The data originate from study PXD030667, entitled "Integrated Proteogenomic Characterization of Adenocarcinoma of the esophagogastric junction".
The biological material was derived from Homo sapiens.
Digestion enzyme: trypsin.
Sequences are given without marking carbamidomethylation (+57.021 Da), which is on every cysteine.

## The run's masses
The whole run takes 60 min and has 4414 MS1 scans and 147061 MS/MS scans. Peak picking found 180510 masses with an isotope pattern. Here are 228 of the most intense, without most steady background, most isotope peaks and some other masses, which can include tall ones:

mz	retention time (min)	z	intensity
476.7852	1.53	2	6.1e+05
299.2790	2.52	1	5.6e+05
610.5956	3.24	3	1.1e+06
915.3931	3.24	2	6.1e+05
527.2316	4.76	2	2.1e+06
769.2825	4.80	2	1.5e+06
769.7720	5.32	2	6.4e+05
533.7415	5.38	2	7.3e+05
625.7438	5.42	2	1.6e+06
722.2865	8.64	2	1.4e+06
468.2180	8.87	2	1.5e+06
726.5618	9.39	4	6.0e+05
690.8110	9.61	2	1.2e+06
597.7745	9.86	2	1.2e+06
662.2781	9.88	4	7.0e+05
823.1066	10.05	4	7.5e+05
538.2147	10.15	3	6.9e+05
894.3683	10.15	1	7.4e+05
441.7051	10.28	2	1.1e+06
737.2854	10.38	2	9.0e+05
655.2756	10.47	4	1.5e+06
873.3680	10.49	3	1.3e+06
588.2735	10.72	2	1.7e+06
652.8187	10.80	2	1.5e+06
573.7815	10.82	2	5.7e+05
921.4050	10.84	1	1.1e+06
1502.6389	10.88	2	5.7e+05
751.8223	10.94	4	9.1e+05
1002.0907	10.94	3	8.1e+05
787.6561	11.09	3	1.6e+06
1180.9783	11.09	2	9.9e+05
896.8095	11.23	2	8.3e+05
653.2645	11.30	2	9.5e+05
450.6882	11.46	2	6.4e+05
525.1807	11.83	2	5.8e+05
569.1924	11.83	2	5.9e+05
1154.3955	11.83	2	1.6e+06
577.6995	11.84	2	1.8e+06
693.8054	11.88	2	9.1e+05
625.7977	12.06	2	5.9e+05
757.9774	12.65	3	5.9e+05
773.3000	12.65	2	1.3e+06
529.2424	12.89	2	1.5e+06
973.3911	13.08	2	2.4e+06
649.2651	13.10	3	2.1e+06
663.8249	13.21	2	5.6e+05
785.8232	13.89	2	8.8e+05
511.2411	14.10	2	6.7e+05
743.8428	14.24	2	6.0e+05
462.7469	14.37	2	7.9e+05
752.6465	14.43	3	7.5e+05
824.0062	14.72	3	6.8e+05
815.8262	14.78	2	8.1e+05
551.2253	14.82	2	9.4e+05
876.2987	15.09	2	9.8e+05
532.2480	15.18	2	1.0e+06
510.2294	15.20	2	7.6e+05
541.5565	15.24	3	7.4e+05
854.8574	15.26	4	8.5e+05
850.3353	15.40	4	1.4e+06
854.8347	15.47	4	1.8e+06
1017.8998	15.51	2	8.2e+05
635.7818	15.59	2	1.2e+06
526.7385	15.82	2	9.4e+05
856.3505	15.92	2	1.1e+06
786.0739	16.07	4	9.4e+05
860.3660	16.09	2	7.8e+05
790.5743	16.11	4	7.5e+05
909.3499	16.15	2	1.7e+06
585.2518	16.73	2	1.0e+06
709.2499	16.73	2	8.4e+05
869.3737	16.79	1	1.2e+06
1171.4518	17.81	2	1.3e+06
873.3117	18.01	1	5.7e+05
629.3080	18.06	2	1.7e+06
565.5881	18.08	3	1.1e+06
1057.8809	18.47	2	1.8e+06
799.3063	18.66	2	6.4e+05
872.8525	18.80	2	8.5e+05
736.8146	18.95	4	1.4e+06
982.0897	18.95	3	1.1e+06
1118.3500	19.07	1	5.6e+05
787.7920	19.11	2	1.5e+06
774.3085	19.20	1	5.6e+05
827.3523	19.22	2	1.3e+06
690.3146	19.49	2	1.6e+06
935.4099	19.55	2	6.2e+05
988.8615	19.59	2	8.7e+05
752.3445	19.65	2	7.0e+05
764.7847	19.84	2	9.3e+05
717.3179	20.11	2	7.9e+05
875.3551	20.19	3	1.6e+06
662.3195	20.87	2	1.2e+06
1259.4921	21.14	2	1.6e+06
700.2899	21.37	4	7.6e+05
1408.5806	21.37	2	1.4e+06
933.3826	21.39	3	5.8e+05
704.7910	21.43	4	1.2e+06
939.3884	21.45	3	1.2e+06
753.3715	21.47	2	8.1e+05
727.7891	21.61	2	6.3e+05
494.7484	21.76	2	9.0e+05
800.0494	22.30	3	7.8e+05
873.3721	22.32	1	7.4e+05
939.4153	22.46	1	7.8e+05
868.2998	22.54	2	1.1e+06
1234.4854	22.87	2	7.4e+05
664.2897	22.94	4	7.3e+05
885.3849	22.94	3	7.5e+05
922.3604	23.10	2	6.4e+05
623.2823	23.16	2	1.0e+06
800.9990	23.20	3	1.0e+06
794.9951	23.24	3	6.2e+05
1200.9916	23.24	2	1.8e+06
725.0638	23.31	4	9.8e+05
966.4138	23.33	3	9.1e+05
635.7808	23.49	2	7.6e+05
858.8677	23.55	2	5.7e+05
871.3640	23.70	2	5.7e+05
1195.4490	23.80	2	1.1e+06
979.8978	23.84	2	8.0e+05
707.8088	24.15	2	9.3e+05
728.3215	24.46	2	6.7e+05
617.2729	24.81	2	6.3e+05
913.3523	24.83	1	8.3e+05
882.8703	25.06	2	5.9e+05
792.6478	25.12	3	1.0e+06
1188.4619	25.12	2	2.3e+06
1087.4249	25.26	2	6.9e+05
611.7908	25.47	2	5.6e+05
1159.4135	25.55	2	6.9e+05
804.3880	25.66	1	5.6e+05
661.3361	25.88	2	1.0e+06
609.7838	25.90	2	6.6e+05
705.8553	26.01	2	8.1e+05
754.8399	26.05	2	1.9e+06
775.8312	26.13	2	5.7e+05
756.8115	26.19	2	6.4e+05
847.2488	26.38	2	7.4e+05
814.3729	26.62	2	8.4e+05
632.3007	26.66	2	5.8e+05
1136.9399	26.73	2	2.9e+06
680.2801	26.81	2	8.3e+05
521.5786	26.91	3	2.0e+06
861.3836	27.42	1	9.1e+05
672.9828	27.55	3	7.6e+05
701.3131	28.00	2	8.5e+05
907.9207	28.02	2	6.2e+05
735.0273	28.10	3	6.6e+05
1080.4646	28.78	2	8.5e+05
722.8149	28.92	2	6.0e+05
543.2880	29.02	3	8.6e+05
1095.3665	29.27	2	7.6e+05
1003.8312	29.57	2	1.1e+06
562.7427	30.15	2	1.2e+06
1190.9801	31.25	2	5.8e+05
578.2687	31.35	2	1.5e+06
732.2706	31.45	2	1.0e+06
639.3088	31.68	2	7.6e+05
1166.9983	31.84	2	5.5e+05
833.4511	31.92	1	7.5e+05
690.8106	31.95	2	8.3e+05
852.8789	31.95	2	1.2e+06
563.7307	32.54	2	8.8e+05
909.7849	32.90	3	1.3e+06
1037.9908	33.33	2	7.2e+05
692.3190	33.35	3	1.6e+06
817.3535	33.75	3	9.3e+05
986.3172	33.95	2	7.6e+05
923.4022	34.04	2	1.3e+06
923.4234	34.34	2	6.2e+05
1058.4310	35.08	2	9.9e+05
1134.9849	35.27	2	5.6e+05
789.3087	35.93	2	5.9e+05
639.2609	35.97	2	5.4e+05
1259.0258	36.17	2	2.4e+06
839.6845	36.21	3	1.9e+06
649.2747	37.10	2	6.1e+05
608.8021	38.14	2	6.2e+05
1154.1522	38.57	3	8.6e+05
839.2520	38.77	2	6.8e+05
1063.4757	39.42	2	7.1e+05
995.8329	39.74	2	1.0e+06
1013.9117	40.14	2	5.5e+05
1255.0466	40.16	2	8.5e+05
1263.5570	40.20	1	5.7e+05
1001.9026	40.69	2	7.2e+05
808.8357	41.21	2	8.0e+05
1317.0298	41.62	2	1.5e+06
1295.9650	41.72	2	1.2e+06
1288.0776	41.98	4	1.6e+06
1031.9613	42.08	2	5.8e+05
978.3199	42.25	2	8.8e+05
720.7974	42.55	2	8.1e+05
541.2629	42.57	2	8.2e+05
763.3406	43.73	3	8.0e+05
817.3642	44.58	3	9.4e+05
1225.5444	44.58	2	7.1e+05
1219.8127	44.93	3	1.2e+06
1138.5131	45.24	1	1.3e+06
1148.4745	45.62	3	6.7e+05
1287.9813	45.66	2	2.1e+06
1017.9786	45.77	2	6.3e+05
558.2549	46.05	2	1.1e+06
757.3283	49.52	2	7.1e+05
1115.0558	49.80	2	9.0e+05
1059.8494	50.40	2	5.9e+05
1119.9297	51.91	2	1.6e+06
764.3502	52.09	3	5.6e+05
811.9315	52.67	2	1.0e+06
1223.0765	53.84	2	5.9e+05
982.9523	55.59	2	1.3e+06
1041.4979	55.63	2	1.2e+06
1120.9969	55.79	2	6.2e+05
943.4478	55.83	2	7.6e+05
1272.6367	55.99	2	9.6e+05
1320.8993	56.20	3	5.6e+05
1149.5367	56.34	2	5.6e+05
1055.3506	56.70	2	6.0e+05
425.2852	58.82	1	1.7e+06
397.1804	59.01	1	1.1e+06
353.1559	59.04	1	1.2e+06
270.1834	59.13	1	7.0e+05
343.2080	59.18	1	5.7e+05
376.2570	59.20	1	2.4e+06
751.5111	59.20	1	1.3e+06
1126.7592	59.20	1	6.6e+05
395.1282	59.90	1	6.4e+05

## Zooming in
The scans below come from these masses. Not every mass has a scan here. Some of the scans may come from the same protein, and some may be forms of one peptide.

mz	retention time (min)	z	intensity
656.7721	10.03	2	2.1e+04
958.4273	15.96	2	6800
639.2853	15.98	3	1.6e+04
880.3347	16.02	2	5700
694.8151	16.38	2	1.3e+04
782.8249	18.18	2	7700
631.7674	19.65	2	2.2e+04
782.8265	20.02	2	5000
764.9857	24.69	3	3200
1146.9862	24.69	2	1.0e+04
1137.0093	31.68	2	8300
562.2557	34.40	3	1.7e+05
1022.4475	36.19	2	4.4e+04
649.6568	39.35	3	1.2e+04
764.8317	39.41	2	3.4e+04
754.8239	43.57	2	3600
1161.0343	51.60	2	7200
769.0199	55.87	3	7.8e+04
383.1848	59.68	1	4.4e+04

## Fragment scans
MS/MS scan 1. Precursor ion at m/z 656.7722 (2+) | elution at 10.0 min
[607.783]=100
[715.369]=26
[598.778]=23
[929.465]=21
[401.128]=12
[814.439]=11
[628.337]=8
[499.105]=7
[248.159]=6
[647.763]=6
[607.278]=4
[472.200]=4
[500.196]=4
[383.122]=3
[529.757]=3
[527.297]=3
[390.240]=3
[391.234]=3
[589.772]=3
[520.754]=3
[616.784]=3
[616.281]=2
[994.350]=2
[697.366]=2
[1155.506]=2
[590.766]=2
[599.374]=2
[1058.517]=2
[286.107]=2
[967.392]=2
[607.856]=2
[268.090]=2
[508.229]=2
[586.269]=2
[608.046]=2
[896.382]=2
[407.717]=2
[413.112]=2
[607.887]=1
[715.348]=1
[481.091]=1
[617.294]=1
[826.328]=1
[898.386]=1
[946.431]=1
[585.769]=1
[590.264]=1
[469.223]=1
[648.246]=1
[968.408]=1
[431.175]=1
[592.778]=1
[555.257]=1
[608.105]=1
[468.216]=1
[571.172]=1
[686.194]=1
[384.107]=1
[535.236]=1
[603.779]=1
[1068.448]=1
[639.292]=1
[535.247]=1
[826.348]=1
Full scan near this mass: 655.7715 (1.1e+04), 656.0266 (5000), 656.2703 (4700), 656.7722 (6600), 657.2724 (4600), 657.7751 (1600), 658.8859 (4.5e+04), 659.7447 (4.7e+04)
Assignment: S(+79.97)SEDVSTHAATK (confidence 0.50); alternatively SS(+79.97)EDVSTHAATK (confidence 0.45)
Protein: SH2B adapter protein 2 (SH2B2, O14492)
Marked peaks (top candidate):
* 248.159 = y2
* 286.107 = b3-H3PO4
* 401.128 = b4-H3PO4
* 407.717 = y8 2+
* 431.175 = SEDV internal
* 481.091 = b4-H2O
* 499.105 = b4
* 500.196 = b5-H3PO4
* 520.754 = y10-H2O 2+
* 527.297 = y5
* 529.757 = y10 2+
* 607.783 = parent-H3PO4 2+
* 628.337 = y6
* 647.763 = parent-H2O 2+
* 697.366 = y7-H2O
* 715.369 = y7
* 814.439 = y8
* 896.382 = b9-H3PO4
* 929.465 = y9
* 994.350 = b9
* 1058.517 = y10
* 1068.448 = b11-H3PO4

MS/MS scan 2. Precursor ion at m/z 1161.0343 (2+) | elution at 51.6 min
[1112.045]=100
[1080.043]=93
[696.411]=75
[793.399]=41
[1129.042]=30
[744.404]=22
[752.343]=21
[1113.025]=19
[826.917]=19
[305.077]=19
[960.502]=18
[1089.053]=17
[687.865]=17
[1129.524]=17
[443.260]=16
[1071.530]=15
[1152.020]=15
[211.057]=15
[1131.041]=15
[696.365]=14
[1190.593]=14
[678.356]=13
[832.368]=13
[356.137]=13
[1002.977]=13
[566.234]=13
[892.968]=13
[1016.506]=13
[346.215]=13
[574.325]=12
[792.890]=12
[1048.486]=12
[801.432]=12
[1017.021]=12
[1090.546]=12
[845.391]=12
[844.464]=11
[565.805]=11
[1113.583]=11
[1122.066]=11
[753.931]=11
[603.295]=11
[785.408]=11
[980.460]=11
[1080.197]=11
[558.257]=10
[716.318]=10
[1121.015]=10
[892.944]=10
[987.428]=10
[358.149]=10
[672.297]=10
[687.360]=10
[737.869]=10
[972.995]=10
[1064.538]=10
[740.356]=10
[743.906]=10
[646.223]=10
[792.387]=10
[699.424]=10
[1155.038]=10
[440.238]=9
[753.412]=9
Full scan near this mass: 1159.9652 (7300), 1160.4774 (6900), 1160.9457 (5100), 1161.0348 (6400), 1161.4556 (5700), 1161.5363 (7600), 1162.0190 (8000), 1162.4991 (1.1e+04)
Assignment: (+42.01)-M(+15.99)DLFGDLPEPERS(+79.97)PRPAAGK (confidence 0.90)
Protein: Integrin-linked kinase-associated serine/threonine phosphatase 2C (ILKAP, Q9H0C8)
Marked peaks:
* 305.077 = b2
* 346.215 = y4
* 443.260 = y5
* 574.325 = y11-H3PO4 2+
* 687.360 = y13-H3PO4 2+
* 696.411 = y7
* 743.906 = y14-H3PO4 2+
* 792.890 = y14 2+
* 801.432 = y15-H3PO4 2+
* 832.368 = b7-H2O
* 845.391 = y8-H2O
* 1112.045 = parent-H3PO4 2+
* 1152.020 = parent-H2O 2+

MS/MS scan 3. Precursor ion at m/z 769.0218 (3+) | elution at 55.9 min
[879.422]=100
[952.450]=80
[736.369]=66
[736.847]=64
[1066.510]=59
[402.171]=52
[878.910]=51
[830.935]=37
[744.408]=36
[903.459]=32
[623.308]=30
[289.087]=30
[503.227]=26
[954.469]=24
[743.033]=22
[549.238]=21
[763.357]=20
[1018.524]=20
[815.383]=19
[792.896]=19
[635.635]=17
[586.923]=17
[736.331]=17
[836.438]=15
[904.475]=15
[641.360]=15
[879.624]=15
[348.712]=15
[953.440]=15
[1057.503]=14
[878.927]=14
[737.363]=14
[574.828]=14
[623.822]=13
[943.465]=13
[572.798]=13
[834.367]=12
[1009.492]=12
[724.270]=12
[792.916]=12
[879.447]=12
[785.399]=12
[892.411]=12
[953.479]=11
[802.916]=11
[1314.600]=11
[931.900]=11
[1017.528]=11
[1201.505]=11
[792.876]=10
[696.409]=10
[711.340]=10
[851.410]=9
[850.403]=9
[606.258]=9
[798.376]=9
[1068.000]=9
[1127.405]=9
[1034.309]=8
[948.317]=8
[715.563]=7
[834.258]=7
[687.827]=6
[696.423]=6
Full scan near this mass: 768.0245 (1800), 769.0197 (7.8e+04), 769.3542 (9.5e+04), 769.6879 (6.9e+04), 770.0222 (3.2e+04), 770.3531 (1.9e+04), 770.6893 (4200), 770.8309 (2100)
Assignment: (+42.01)-MDLFGDLPEPERS(+79.97)PRPAAGK (confidence 0.99)
Protein: Integrin-linked kinase-associated serine/threonine phosphatase 2C (ILKAP, Q9H0C8)
Marked peaks:
* 289.087 = b2
* 348.712 = y7 2+
* 402.171 = b3
* 549.238 = b4
* 606.258 = b5
* 623.308 = y11 2+
* 687.827 = y12 2+
* 696.409 = y7
* 711.340 = y19 3+
* 736.369 = y13 2+
* 763.357 = parent-NH3 3+
* 792.896 = y14 2+
* 834.367 = b7
* 850.403 = y15 2+
* 878.927 = y16 2+
* 903.459 = y17-H3PO4 2+
* 931.900 = b15 2+
* 943.465 = y17-H2O 2+
* 952.450 = y17 2+
* 1017.528 = y19-H3PO4 2+
* 1057.503 = y19-H2O 2+
* 1066.510 = y19 2+

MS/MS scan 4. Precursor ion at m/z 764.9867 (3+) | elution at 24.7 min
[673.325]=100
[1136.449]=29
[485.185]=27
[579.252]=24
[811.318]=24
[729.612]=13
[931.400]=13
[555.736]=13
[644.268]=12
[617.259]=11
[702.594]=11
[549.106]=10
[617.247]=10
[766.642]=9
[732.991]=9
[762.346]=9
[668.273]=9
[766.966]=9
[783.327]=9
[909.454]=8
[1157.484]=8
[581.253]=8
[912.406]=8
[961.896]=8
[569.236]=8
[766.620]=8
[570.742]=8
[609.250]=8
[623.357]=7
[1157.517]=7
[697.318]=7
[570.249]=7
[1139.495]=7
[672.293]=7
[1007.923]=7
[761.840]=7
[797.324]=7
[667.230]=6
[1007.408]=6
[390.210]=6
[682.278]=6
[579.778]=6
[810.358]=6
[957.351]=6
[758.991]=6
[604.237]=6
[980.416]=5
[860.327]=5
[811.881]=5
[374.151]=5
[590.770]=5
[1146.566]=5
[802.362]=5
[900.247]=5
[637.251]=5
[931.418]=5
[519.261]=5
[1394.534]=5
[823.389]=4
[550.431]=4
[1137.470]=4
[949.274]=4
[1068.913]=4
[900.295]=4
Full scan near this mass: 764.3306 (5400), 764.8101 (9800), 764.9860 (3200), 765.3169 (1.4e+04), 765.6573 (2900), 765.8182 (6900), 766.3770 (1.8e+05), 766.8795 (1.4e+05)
Assignment: SQRPS(+79.97)LEEEPEEEPGEGGTR (confidence 0.55); alternatively S(+79.97)QRPSLEEEPEEEPGEGGTR (confidence 0.45)
Protein: Protein phosphatase 1 regulatory subunit 3E (PPP1R3E, Q9H7J1)
Marked peaks (top candidate):
* 390.210 = y4
* 485.185 = EEEP internal
* 519.261 = y5
* 570.249 = y11-H2O 2+
* 570.742 = y11-NH3 2+
* 579.252 = y11 2+
* 617.259 = b10 2+
* 673.325 = y7
* 697.318 = b12-H3PO4 2+
* 758.991 = parent-H2O 3+
* 761.840 = b13-H3PO4 2+
* 762.346 = b13-H3PO4 2+ isotope
* 802.362 = y8
* 810.358 = b14-H3PO4 2+
* 909.454 = b8-H3PO4
* 912.406 = y17-H3PO4 2+
* 931.418 = y9
* 1007.408 = b8
* 1136.449 = b9
* 1139.495 = y11-H2O
* 1157.517 = y11

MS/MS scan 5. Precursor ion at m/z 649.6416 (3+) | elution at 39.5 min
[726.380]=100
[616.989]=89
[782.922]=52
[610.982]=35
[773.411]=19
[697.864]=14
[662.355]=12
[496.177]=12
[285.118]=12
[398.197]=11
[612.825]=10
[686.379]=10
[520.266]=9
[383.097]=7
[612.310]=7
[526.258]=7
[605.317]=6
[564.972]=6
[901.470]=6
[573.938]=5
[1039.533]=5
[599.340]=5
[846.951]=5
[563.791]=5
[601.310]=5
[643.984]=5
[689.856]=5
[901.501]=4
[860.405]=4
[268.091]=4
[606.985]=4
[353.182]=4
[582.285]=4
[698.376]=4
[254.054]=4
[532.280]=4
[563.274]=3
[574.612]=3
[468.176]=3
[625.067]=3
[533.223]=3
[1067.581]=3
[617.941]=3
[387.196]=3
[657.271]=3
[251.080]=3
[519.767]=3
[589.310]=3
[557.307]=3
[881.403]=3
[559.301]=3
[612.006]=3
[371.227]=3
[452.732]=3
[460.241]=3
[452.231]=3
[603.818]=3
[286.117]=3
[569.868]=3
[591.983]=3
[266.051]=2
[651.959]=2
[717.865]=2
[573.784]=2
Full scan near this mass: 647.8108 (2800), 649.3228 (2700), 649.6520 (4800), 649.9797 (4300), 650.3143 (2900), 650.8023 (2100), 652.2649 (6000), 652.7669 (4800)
Assignment: S(+79.97)SQIGAVVSHQSSVIPDR (confidence 0.70); alternatively SS(+79.97)QIGAVVSHQSSVIPDR (confidence 0.30)
Protein: Pyridoxine-5'-phosphate oxidase (PNPO, Q9NVS9)
Marked peaks (top candidate):
* 285.118 = b3-H3PO4
* 383.097 = b3
* 387.196 = y3
* 398.197 = b4-H3PO4
* 496.177 = b4
* 519.767 = y9 2+
* 526.258 = b6-H3PO4
* 564.972 = y16 3+
* 582.285 = b12-H3PO4 2+
* 603.818 = y11-H2O 2+
* 616.989 = parent-H3PO4 3+
* 662.355 = y12 2+
* 686.379 = y6
* 697.864 = y13 2+
* 717.865 = y14-NH3 2+
* 726.380 = y14 2+
* 773.411 = y7
* 782.922 = y15 2+
* 846.951 = y16 2+
* 901.470 = y8

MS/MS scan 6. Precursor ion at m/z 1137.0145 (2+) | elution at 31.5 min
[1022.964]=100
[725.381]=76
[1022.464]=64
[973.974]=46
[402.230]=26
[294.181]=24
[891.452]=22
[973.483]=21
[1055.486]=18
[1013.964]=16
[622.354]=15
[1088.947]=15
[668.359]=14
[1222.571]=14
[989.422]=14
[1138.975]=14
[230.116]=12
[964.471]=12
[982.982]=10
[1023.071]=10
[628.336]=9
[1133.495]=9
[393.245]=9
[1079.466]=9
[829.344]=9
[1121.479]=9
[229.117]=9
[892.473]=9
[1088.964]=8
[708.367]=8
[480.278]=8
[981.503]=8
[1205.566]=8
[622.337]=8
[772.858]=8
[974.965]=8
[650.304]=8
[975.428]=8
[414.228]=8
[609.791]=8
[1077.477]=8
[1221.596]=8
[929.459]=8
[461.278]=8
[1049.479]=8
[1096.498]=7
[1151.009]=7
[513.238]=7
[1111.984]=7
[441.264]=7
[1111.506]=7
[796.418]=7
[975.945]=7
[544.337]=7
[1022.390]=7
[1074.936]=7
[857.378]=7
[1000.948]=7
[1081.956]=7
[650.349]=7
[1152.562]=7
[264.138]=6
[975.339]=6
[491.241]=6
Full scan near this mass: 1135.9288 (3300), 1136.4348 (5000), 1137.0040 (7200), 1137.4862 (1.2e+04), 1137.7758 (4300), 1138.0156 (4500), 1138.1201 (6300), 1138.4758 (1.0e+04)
Assignment: TQPPVVSSTNEGSPS(+79.97)PPEPTGK (confidence 0.85); alternatively something unlisted (confidence 0.15)
Protein: Transforming growth factor beta-1-induced transcript 1 protein (TGFB1I1, O43294)
Marked peaks:
* 230.116 = b2
* 294.181 = PPV internal
* 402.230 = y4
* 480.278 = PPVVS internal
* 622.354 = b6
* 628.336 = y6
* 708.367 = y7-NH3
* 725.381 = y7
* 796.418 = b8
* 891.452 = y9-H3PO4
* 973.483 = y20-H3PO4 2+
* 989.422 = y9
* 1013.964 = y20-NH3 2+
* 1022.464 = y20 2+
* 1022.964 = y20 2+ isotope
* 1077.477 = y21-H2O 2+
* 1133.495 = y11

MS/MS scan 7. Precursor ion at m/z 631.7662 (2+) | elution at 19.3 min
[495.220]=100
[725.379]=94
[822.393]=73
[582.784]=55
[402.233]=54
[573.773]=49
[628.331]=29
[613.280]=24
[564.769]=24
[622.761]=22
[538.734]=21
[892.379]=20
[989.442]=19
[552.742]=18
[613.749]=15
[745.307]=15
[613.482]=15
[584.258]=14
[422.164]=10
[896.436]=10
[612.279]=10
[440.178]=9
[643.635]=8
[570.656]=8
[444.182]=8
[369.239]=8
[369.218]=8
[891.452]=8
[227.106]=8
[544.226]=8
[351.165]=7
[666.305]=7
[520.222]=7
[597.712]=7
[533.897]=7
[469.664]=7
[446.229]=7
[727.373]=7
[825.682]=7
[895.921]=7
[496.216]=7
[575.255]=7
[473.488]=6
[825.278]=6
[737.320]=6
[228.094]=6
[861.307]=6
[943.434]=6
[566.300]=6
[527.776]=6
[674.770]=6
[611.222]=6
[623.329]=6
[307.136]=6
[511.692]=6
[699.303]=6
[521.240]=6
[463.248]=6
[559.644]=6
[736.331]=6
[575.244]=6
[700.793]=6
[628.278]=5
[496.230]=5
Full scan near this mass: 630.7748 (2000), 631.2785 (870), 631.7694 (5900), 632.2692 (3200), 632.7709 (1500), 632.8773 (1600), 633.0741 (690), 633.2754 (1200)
Against scan 6, this peptide measures about 1010.50 Da lighter. The peaks in common include that scan's y4, y6, y7 and y9.
Assignment: EGSPS(+79.97)PPEPTGK (confidence 0.99)
Protein: Transforming growth factor beta-1-induced transcript 1 protein (TGFB1I1, O43294)
Marked peaks:
* 402.233 = y4
* 440.178 = b5-H3PO4
* 446.229 = y9-H3PO4 2+
* 495.220 = y9 2+
* 538.734 = y10 2+
* 582.784 = parent-H3PO4 2+
* 622.761 = parent-H2O 2+
* 628.331 = y6
* 725.379 = y7
* 861.307 = b8
* 891.452 = y9-H3PO4
* 892.379 = y8
* 989.442 = y9

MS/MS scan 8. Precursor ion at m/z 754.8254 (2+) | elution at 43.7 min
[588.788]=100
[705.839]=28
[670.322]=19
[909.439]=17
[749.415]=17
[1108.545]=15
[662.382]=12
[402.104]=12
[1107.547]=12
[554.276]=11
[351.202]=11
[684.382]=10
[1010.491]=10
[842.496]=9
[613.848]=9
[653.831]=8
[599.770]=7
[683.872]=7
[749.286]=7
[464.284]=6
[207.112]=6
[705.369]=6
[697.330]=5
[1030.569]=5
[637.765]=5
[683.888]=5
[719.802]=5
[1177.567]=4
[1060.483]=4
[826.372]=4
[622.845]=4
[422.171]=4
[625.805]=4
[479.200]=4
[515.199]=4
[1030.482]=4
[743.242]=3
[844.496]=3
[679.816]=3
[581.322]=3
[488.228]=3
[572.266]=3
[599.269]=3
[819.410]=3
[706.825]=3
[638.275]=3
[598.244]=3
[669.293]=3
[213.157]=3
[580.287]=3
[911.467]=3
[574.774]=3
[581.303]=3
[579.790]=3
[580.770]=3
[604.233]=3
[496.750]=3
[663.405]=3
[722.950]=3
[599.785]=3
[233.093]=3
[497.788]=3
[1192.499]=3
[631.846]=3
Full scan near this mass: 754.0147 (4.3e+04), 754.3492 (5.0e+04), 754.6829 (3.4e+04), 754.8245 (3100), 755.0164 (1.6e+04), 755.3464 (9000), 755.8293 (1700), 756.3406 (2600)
Assignment: AYS(+79.97)PTCSPTLGFK (confidence 0.99)
Protein: Transcription factor Gibbin (AHDC1, Q5TGY3)
Marked peaks:
* 207.112 = a2
* 351.202 = y3
* 402.104 = b3
* 464.284 = y4
* 554.276 = y10 2+
* 588.788 = y11-H3PO4 2+
* 662.382 = y6
* 670.322 = y12-H3PO4 2+
* 705.839 = parent-H3PO4 2+
* 749.286 = b7-H3PO4
* 749.415 = y7
* 909.439 = y8
* 1010.491 = y9
* 1107.547 = y10
* 1108.545 = y10 isotope

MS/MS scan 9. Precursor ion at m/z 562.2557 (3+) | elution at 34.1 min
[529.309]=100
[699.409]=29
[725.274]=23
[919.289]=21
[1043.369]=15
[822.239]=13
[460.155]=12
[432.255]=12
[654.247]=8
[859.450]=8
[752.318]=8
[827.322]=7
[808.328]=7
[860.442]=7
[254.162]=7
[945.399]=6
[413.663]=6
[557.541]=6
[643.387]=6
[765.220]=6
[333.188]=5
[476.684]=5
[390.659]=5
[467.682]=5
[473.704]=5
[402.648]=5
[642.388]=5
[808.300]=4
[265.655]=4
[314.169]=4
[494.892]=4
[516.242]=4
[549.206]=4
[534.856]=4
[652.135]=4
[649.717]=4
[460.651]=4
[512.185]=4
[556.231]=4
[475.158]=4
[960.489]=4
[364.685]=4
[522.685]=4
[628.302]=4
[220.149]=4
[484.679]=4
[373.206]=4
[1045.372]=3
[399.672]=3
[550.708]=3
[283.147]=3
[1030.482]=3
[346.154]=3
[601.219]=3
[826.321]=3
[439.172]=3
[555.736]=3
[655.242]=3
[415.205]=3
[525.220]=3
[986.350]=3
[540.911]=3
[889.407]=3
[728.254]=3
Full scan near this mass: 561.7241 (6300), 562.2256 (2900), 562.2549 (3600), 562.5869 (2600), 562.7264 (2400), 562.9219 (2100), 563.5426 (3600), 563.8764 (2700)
Assignment: RGS(+79.97)LCATCGLPVTGR (confidence 0.99)
Protein: Transforming growth factor beta-1-induced transcript 1 protein (TGFB1I1, O43294)
Marked peaks:
* 283.147 = b3-H3PO4
* 333.188 = y3
* 413.663 = b7 2+
* 432.255 = y4
* 484.679 = b8-H2O 2+
* 529.309 = y5
* 642.388 = y6
* 654.247 = b5
* 699.409 = y7
* 725.274 = b6
* 808.300 = b7-H2O
* 826.321 = b7
* 859.450 = y8
* 945.399 = b9-H3PO4
* 960.489 = y9
* 986.350 = b8
* 1043.369 = b9

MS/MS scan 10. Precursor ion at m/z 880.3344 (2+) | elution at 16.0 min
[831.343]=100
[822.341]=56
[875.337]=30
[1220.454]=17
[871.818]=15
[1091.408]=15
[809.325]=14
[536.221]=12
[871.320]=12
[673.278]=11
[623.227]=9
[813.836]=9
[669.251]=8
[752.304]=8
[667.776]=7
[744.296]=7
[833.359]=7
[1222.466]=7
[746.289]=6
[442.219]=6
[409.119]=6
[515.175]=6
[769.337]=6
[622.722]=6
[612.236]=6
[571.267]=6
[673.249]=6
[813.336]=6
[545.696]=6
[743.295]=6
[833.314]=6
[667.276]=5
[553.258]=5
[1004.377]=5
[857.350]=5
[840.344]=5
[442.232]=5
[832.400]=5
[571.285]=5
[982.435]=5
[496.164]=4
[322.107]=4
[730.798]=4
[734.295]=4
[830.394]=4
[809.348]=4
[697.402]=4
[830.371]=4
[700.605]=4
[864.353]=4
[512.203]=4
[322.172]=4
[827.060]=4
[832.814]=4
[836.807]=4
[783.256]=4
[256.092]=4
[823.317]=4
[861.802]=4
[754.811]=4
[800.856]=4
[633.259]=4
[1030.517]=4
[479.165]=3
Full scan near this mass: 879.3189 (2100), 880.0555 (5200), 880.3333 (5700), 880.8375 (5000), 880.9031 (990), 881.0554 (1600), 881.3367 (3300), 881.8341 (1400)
Assignment: SATS(+79.97)LESESDHNSCR (confidence 0.60); alternatively SAT(+79.97)SLESESDHNSCR (confidence 0.30)
Protein: Rho guanine nucleotide exchange factor 28 (ARHGEF28, Q8N1W1)
Marked peaks (top candidate):
* 536.221 = y4
* 571.267 = b6-H3PO4
* 667.276 = y11 2+
* 667.776 = y11 2+ isotope
* 669.251 = b6
* 673.278 = y5
* 752.304 = y13-H3PO4 2+
* 831.343 = parent-H3PO4 2+
* 836.807 = y14 2+
* 871.320 = parent-H2O 2+
* 871.818 = parent-NH3 2+
* 875.337 = y7
* 1004.377 = y8
* 1091.408 = y9
* 1220.454 = y10

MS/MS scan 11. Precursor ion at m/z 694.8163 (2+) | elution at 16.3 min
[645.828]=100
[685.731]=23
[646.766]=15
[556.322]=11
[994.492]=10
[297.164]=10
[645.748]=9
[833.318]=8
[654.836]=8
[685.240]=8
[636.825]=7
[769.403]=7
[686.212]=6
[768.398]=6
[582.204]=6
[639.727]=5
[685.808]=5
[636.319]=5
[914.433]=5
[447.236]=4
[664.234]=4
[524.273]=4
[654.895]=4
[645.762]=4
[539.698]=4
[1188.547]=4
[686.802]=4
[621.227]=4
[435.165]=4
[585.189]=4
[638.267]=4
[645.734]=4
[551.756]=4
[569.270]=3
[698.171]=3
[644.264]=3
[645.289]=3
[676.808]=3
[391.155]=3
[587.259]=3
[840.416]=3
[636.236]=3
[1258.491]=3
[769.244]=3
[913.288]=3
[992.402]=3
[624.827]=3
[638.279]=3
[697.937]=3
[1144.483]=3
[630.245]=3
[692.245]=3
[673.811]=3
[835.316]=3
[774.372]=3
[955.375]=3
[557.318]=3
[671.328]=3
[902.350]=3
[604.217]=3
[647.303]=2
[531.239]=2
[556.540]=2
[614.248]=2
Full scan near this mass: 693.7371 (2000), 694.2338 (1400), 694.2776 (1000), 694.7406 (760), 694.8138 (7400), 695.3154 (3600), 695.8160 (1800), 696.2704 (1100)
Assignment: RAS(+79.97)PEPDAAAAPR (confidence 0.90)
Protein: SH2B adapter protein 2 (SH2B2, O14492)
Marked peaks:
* 297.164 = b3-H3PO4
* 556.322 = y6
* 604.217 = b5-NH3
* 645.828 = parent-H3PO4 2+
* 685.808 = parent-H2O 2+
* 768.398 = y8
* 833.318 = b7
* 994.492 = y10

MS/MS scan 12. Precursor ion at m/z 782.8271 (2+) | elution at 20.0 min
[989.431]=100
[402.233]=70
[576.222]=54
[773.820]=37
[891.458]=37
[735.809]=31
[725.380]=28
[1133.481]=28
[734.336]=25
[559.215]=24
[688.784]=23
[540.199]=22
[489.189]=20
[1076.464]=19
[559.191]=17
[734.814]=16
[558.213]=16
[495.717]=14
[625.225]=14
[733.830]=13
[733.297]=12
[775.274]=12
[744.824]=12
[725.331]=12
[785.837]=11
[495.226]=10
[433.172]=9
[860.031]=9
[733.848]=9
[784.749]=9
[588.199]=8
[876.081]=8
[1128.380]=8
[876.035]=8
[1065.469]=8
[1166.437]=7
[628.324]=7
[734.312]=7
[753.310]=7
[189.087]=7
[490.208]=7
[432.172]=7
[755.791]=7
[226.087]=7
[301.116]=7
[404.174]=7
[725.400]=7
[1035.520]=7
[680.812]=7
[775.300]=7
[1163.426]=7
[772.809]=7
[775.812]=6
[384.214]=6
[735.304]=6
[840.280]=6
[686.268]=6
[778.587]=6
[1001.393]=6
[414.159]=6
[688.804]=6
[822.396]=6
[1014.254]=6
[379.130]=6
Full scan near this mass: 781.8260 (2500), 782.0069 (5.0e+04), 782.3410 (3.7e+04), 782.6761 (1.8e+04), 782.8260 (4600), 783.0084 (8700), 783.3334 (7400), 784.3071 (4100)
Against scan 7, this peptide measures about 302.12 Da heavier. The peaks in common include scan 7's y4, y6, y7, y9 and y9 2+. Shifted by that mass: that scan's b8 to 1163.426 (b11 here).
Assignment: STNEGSPS(+79.97)PPEPTGK (confidence 0.99)
Protein: Transforming growth factor beta-1-induced transcript 1 protein (TGFB1I1, O43294)
Marked peaks:
* 189.087 = b2
* 301.116 = NEG internal
* 402.233 = y4
* 404.174 = a4
* 414.159 = b4-H2O
* 432.172 = b4
* 489.189 = b5
* 495.226 = y9 2+
* 558.213 = b6-H2O
* 559.191 = b6-NH3
* 576.222 = b6
* 628.324 = y6
* 688.784 = y13 2+
* 725.380 = y7
* 733.848 = parent-H3PO4 2+
* 773.820 = parent-H2O 2+
* 840.280 = b8
* 891.458 = y9-H3PO4
* 989.431 = y9
* 1035.520 = y11-H3PO4
* 1076.464 = y10
* 1133.481 = y11
* 1163.426 = b11

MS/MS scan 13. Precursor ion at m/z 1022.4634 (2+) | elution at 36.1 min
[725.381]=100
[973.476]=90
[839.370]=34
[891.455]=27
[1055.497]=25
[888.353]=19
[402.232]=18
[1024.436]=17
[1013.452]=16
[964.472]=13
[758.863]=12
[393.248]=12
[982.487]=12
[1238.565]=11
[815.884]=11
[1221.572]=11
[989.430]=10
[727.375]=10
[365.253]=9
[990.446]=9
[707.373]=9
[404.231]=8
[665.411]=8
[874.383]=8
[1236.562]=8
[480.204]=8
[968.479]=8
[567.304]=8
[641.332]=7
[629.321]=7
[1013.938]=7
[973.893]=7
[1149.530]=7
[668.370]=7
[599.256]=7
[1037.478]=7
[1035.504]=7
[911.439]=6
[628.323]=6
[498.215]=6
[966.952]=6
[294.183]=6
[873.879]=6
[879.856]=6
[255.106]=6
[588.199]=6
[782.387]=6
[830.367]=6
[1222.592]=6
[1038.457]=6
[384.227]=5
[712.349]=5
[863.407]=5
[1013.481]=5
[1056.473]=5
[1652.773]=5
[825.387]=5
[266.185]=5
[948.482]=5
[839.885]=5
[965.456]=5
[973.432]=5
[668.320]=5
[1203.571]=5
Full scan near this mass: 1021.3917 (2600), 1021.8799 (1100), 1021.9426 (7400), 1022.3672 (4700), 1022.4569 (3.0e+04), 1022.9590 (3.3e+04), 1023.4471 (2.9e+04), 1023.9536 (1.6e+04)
Compared with scan 6, this peptide measures about 229.10 Da lighter. The peaks in common include that scan's y4, y6, y7 and y9. Moved by the same mass: that scan's b6 to 393.248 (b4 here), b8 to 567.304 (b6 here).
Assignment: PPVVSSTNEGSPS(+79.97)PPEPTGK (confidence 0.99)
Protein: Transforming growth factor beta-1-induced transcript 1 protein (TGFB1I1, O43294)
Marked peaks:
* 266.185 = a3
* 294.183 = b3
* 365.253 = a4
* 384.227 = y4-H2O
* 393.248 = b4
* 402.232 = y4
* 567.304 = b6
* 628.323 = y6
* 668.370 = b7
* 707.373 = y7-H2O
* 725.381 = y7
* 874.383 = y8-H2O
* 891.455 = y9-H3PO4
* 911.439 = b9
* 968.479 = b10
* 973.476 = parent-H3PO4 2+
* 989.430 = y9
* 1013.452 = parent-H2O 2+
* 1013.938 = parent-NH3 2+
* 1035.504 = y11-H3PO4
* 1037.478 = b11-H2O
* 1038.457 = b11-NH3
* 1055.497 = b11
* 1221.572 = b13-H3PO4
* 1652.773 = y17-H3PO4

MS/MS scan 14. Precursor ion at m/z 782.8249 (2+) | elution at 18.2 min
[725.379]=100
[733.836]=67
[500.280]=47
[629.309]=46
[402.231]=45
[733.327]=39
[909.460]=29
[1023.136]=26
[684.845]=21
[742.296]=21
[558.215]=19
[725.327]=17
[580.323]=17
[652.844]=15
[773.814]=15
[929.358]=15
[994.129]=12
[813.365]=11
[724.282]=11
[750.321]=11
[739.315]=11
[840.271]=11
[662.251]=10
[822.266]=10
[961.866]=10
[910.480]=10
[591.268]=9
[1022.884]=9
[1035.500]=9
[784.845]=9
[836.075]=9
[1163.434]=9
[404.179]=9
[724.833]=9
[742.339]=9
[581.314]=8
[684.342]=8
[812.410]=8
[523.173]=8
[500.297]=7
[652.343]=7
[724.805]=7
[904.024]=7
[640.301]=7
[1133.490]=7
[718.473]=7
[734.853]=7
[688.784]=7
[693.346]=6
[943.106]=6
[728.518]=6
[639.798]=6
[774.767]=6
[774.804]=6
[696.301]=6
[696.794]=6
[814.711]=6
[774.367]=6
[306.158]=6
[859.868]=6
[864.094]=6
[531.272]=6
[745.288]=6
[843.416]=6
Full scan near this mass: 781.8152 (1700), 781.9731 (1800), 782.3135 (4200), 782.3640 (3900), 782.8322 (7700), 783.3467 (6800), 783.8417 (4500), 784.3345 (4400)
The same precursor as scan 12, but 2 min earlier. A modification may sit on another residue here, which would move the fragments between the two sites. Recurring here: that scan's b8, b11, y4, y7, y11 and y13 2+.
Assignment: STNEGS(+79.97)PSPPEPTGK (confidence 0.99)
Protein: Transforming growth factor beta-1-induced transcript 1 protein (TGFB1I1, O43294)
Marked peaks:
* 402.231 = y4
* 531.272 = y5
* 558.215 = b6-H3PO4
* 639.798 = y13-H3PO4 2+
* 640.301 = y13-H3PO4 2+ isotope
* 688.784 = y13 2+
* 725.379 = y7
* 733.836 = parent-H3PO4 2+
* 739.315 = y14 2+
* 742.296 = b8-H3PO4
* 773.814 = parent-H2O 2+
* 812.410 = y8
* 822.266 = b8-H2O
* 840.271 = b8
* 909.460 = y9
* 1035.500 = y11-H3PO4
* 1133.490 = y11
* 1163.434 = b11

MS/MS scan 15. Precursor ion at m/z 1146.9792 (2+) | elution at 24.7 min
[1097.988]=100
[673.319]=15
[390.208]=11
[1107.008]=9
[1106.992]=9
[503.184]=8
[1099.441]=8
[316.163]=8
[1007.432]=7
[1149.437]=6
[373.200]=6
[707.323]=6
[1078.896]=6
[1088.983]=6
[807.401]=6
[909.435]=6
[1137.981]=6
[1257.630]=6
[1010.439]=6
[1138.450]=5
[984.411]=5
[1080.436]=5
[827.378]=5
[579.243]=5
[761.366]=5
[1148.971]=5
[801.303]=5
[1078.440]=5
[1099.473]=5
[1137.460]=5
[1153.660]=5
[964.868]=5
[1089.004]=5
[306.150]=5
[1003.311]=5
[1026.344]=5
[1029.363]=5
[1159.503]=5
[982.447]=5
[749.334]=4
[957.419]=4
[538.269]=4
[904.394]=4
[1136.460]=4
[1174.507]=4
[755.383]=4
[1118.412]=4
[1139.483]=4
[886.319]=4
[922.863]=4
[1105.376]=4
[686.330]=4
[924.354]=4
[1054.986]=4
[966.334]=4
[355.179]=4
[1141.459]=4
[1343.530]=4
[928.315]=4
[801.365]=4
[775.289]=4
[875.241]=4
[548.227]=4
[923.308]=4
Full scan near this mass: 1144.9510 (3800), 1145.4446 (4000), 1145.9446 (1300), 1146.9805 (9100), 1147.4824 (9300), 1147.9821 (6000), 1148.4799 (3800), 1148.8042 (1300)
Assignment: SQRPS(+79.97)LEEEPEEEPGEGGTR (confidence 0.50); alternatively S(+79.97)QRPSLEEEPEEEPGEGGTR (confidence 0.40)
Protein: Protein phosphatase 1 regulatory subunit 3E (PPP1R3E, Q9H7J1)
Marked peaks (top candidate):
* 316.163 = y3-NH3
* 390.208 = y4
* 538.269 = b5-H3PO4
* 673.319 = y7
* 749.334 = b6
* 909.435 = b8-H3PO4
* 1097.988 = parent-H3PO4 2+
* 1136.460 = b9
* 1137.460 = b9 isotope
* 1137.981 = parent-H2O 2+

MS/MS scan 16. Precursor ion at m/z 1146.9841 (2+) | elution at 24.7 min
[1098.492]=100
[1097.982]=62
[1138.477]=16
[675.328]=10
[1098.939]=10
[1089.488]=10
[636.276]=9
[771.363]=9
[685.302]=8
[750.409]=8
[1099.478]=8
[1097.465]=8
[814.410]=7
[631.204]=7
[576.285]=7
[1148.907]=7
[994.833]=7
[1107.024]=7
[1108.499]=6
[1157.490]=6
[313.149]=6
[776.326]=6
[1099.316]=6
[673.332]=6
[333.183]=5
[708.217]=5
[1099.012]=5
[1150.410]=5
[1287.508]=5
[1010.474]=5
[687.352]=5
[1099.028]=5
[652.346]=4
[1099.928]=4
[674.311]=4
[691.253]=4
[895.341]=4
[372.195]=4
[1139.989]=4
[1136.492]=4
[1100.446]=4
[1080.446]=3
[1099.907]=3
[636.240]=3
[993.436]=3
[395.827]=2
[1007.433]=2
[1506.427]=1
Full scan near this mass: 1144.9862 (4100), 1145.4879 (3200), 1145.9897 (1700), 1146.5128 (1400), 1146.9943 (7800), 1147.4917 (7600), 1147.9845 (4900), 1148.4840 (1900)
Assignment: SQRPS(+79.97)LEEEPEEEPGEGGTR (confidence 0.50); alternatively S(+79.97)QRPSLEEEPEEEPGEGGTR (confidence 0.40)
Protein: Protein phosphatase 1 regulatory subunit 3E (PPP1R3E, Q9H7J1)
Marked peaks (top candidate):
* 333.183 = y3
* 372.195 = b3
* 636.240 = b5
* 673.332 = y7
* 1007.433 = b8
* 1097.982 = parent-H3PO4 2+
* 1098.492 = parent-H3PO4 2+ isotope
* 1138.477 = parent-NH3 2+
* 1157.490 = y11

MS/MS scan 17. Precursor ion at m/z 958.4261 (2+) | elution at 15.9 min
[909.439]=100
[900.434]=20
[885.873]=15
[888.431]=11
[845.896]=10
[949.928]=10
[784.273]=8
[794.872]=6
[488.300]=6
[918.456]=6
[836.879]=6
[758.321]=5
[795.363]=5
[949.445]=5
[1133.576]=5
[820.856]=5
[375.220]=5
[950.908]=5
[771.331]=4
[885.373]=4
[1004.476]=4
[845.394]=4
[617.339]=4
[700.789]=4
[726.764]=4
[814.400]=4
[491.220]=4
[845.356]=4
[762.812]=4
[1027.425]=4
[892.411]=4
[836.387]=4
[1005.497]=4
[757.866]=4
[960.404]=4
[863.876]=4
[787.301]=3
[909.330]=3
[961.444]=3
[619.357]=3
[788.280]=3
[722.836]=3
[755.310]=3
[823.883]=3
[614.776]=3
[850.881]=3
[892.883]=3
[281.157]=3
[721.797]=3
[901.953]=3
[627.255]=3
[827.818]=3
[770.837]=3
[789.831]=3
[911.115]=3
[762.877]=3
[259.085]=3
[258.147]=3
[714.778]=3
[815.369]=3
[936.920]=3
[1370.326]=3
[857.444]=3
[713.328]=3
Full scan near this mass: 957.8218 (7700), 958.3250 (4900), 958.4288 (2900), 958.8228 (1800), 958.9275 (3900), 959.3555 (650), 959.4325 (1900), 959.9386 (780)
Assignment: KTS(+79.97)EEEKNGSEELVEK (confidence 0.85); alternatively KT(+79.97)SEEEKNGSEELVEK (confidence 0.10)
Protein: Integrin-linked kinase-associated serine/threonine phosphatase 2C (ILKAP, Q9H0C8)
Marked peaks (top candidate):
* 258.147 = y2-H2O
* 375.220 = y3
* 488.300 = y4
* 617.339 = y5
* 714.778 = b12 2+
* 762.812 = b13-NH3 2+
* 771.331 = b13 2+
* 784.273 = b6
* 794.872 = y14-H3PO4 2+
* 814.400 = b7-H3PO4
* 820.856 = b14 2+
* 836.387 = b15-H3PO4 2+
* 845.394 = y15-H3PO4 2+
* 885.373 = b15 2+
* 885.873 = y15-NH3 2+
* 909.439 = parent-H3PO4 2+
* 949.928 = parent-NH3 2+
* 1004.476 = y9

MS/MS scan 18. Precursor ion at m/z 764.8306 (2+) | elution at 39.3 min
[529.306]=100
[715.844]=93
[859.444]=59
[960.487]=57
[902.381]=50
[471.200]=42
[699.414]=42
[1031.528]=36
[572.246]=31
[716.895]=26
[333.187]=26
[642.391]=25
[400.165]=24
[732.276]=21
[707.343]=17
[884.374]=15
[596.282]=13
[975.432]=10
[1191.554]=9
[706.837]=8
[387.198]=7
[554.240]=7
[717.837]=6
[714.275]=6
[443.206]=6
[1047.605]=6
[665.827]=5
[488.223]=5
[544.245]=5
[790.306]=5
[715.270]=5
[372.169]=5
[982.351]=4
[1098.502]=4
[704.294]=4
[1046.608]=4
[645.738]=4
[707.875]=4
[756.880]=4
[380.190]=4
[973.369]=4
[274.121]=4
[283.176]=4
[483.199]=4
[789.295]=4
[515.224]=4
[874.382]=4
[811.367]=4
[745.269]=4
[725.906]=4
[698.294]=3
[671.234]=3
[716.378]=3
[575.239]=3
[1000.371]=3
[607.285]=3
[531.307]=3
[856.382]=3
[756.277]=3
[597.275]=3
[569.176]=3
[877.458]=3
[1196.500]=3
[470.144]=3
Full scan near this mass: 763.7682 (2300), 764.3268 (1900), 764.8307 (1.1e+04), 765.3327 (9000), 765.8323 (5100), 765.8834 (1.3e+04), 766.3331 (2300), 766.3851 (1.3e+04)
Compared with scan 9, this peptide measures about 156.10 Da lighter. The peaks in common include that scan's y3, y5, y6, y7, y8 and y9. Moved by the same mass: that scan's b6 to 569.176 (b5 here).
Assignment: GS(+79.97)LCATCGLPVTGR (confidence 0.99)
Protein: Transforming growth factor beta-1-induced transcript 1 protein (TGFB1I1, O43294)
Marked peaks:
* 274.121 = LC internal
* 333.187 = y3
* 400.165 = b4-H3PO4
* 471.200 = b5-H3PO4
* 529.306 = y5
* 569.176 = b5
* 572.246 = b6-H3PO4
* 596.282 = y11 2+
* 642.391 = y6
* 699.414 = y7
* 715.844 = parent-H3PO4 2+
* 732.276 = b7-H3PO4
* 789.295 = b8-H3PO4
* 859.444 = y8
* 902.381 = b9-H3PO4
* 960.487 = y9
* 982.351 = b9-H2O
* 1000.371 = b9
* 1031.528 = y10
* 1098.502 = b11-H3PO4
* 1191.554 = y11

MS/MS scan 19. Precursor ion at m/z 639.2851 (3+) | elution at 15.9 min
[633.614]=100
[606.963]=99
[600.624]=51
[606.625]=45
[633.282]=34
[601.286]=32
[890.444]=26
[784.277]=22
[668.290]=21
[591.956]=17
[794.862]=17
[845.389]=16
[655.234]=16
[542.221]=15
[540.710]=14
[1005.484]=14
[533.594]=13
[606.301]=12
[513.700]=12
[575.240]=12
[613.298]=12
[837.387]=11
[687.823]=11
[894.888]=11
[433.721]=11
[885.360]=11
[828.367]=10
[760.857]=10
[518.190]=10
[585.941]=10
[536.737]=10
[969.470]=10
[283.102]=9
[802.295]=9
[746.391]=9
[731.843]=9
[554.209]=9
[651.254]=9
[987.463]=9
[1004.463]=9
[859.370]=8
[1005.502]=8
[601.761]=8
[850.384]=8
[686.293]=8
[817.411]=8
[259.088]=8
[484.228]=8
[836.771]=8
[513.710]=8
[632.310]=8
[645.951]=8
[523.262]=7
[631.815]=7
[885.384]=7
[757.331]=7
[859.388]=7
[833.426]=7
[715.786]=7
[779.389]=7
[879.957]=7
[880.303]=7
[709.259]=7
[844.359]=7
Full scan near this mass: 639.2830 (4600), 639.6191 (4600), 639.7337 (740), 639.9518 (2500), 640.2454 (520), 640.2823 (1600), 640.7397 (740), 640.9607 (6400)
Assignment: KTS(+79.97)EEEKNGSEELVEK (confidence 0.80); alternatively KT(+79.97)SEEEKNGSEELVEK (confidence 0.15)
Protein: Integrin-linked kinase-associated serine/threonine phosphatase 2C (ILKAP, Q9H0C8)
Marked peaks (top candidate):
* 513.710 = b8 2+
* 542.221 = b9 2+
* 606.625 = parent-H3PO4 3+
* 633.282 = parent-H2O 3+
* 633.614 = parent-NH3 3+
* 655.234 = b5
* 686.293 = b6-H3PO4
* 746.391 = y6
* 784.277 = b6
* 833.426 = y7
* 845.389 = y15-H3PO4 2+
* 885.384 = b15 2+
* 890.444 = y8
* 987.463 = y9-NH3

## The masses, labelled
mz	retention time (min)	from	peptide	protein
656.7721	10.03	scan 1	S(+79.97)SEDVSTHAATK (site uncertain)	SH2B2
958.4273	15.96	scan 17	KTS(+79.97)EEEKNGSEELVEK (site uncertain)	ILKAP
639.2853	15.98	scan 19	KTS(+79.97)EEEKNGSEELVEK (site uncertain)	ILKAP
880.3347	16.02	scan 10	SATS(+79.97)LESESDHNSCR (site uncertain)	ARHGEF28
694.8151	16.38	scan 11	RAS(+79.97)PEPDAAAAPR	SH2B2
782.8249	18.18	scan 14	STNEGS(+79.97)PSPPEPTGK	TGFB1I1
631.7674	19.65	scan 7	EGSPS(+79.97)PPEPTGK	TGFB1I1
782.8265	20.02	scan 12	STNEGSPS(+79.97)PPEPTGK	TGFB1I1
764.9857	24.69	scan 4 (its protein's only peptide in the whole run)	SQRPS(+79.97)LEEEPEEEPGEGGTR (site uncertain)	PPP1R3E (rests on one peptide)
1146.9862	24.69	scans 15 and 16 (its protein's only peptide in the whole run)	SQRPS(+79.97)LEEEPEEEPGEGGTR (site uncertain)	PPP1R3E (rests on one peptide)
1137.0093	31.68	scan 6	TQPPVVSSTNEGSPS(+79.97)PPEPTGK	TGFB1I1
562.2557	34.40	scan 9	RGS(+79.97)LCATCGLPVTGR	TGFB1I1
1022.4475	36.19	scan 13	PPVVSSTNEGSPS(+79.97)PPEPTGK	TGFB1I1
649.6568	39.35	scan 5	S(+79.97)SQIGAVVSHQSSVIPDR (site uncertain)	PNPO
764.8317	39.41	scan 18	GS(+79.97)LCATCGLPVTGR	TGFB1I1
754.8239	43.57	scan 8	AYS(+79.97)PTCSPTLGFK	AHDC1
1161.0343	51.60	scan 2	(+42.01)-M(+15.99)DLFGDLPEPERS(+79.97)PRPAAGK	ILKAP
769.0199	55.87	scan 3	(+42.01)-MDLFGDLPEPERS(+79.97)PRPAAGK	ILKAP
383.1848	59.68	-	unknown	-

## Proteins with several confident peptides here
- Scans 1 and 11: 2 peptides of SH2B adapter protein 2 (SH2B2, O14492). These scans cover residues 117-128 and 155-167 of its 632 residues.
- Scans 2, 3, 17 and 19: 2 peptides of Integrin-linked kinase-associated serine/threonine phosphatase 2C (ILKAP, Q9H0C8). These scans cover residues 1-20 and 80-95 of its 392 residues.
- Scans 6, 7, 9, 12, 13, 14 and 18: 6 peptides of Transforming growth factor beta-1-induced transcript 1 protein (TGFB1I1, O43294). These scans cover residues 180-201 and 401-415 of its 461 residues.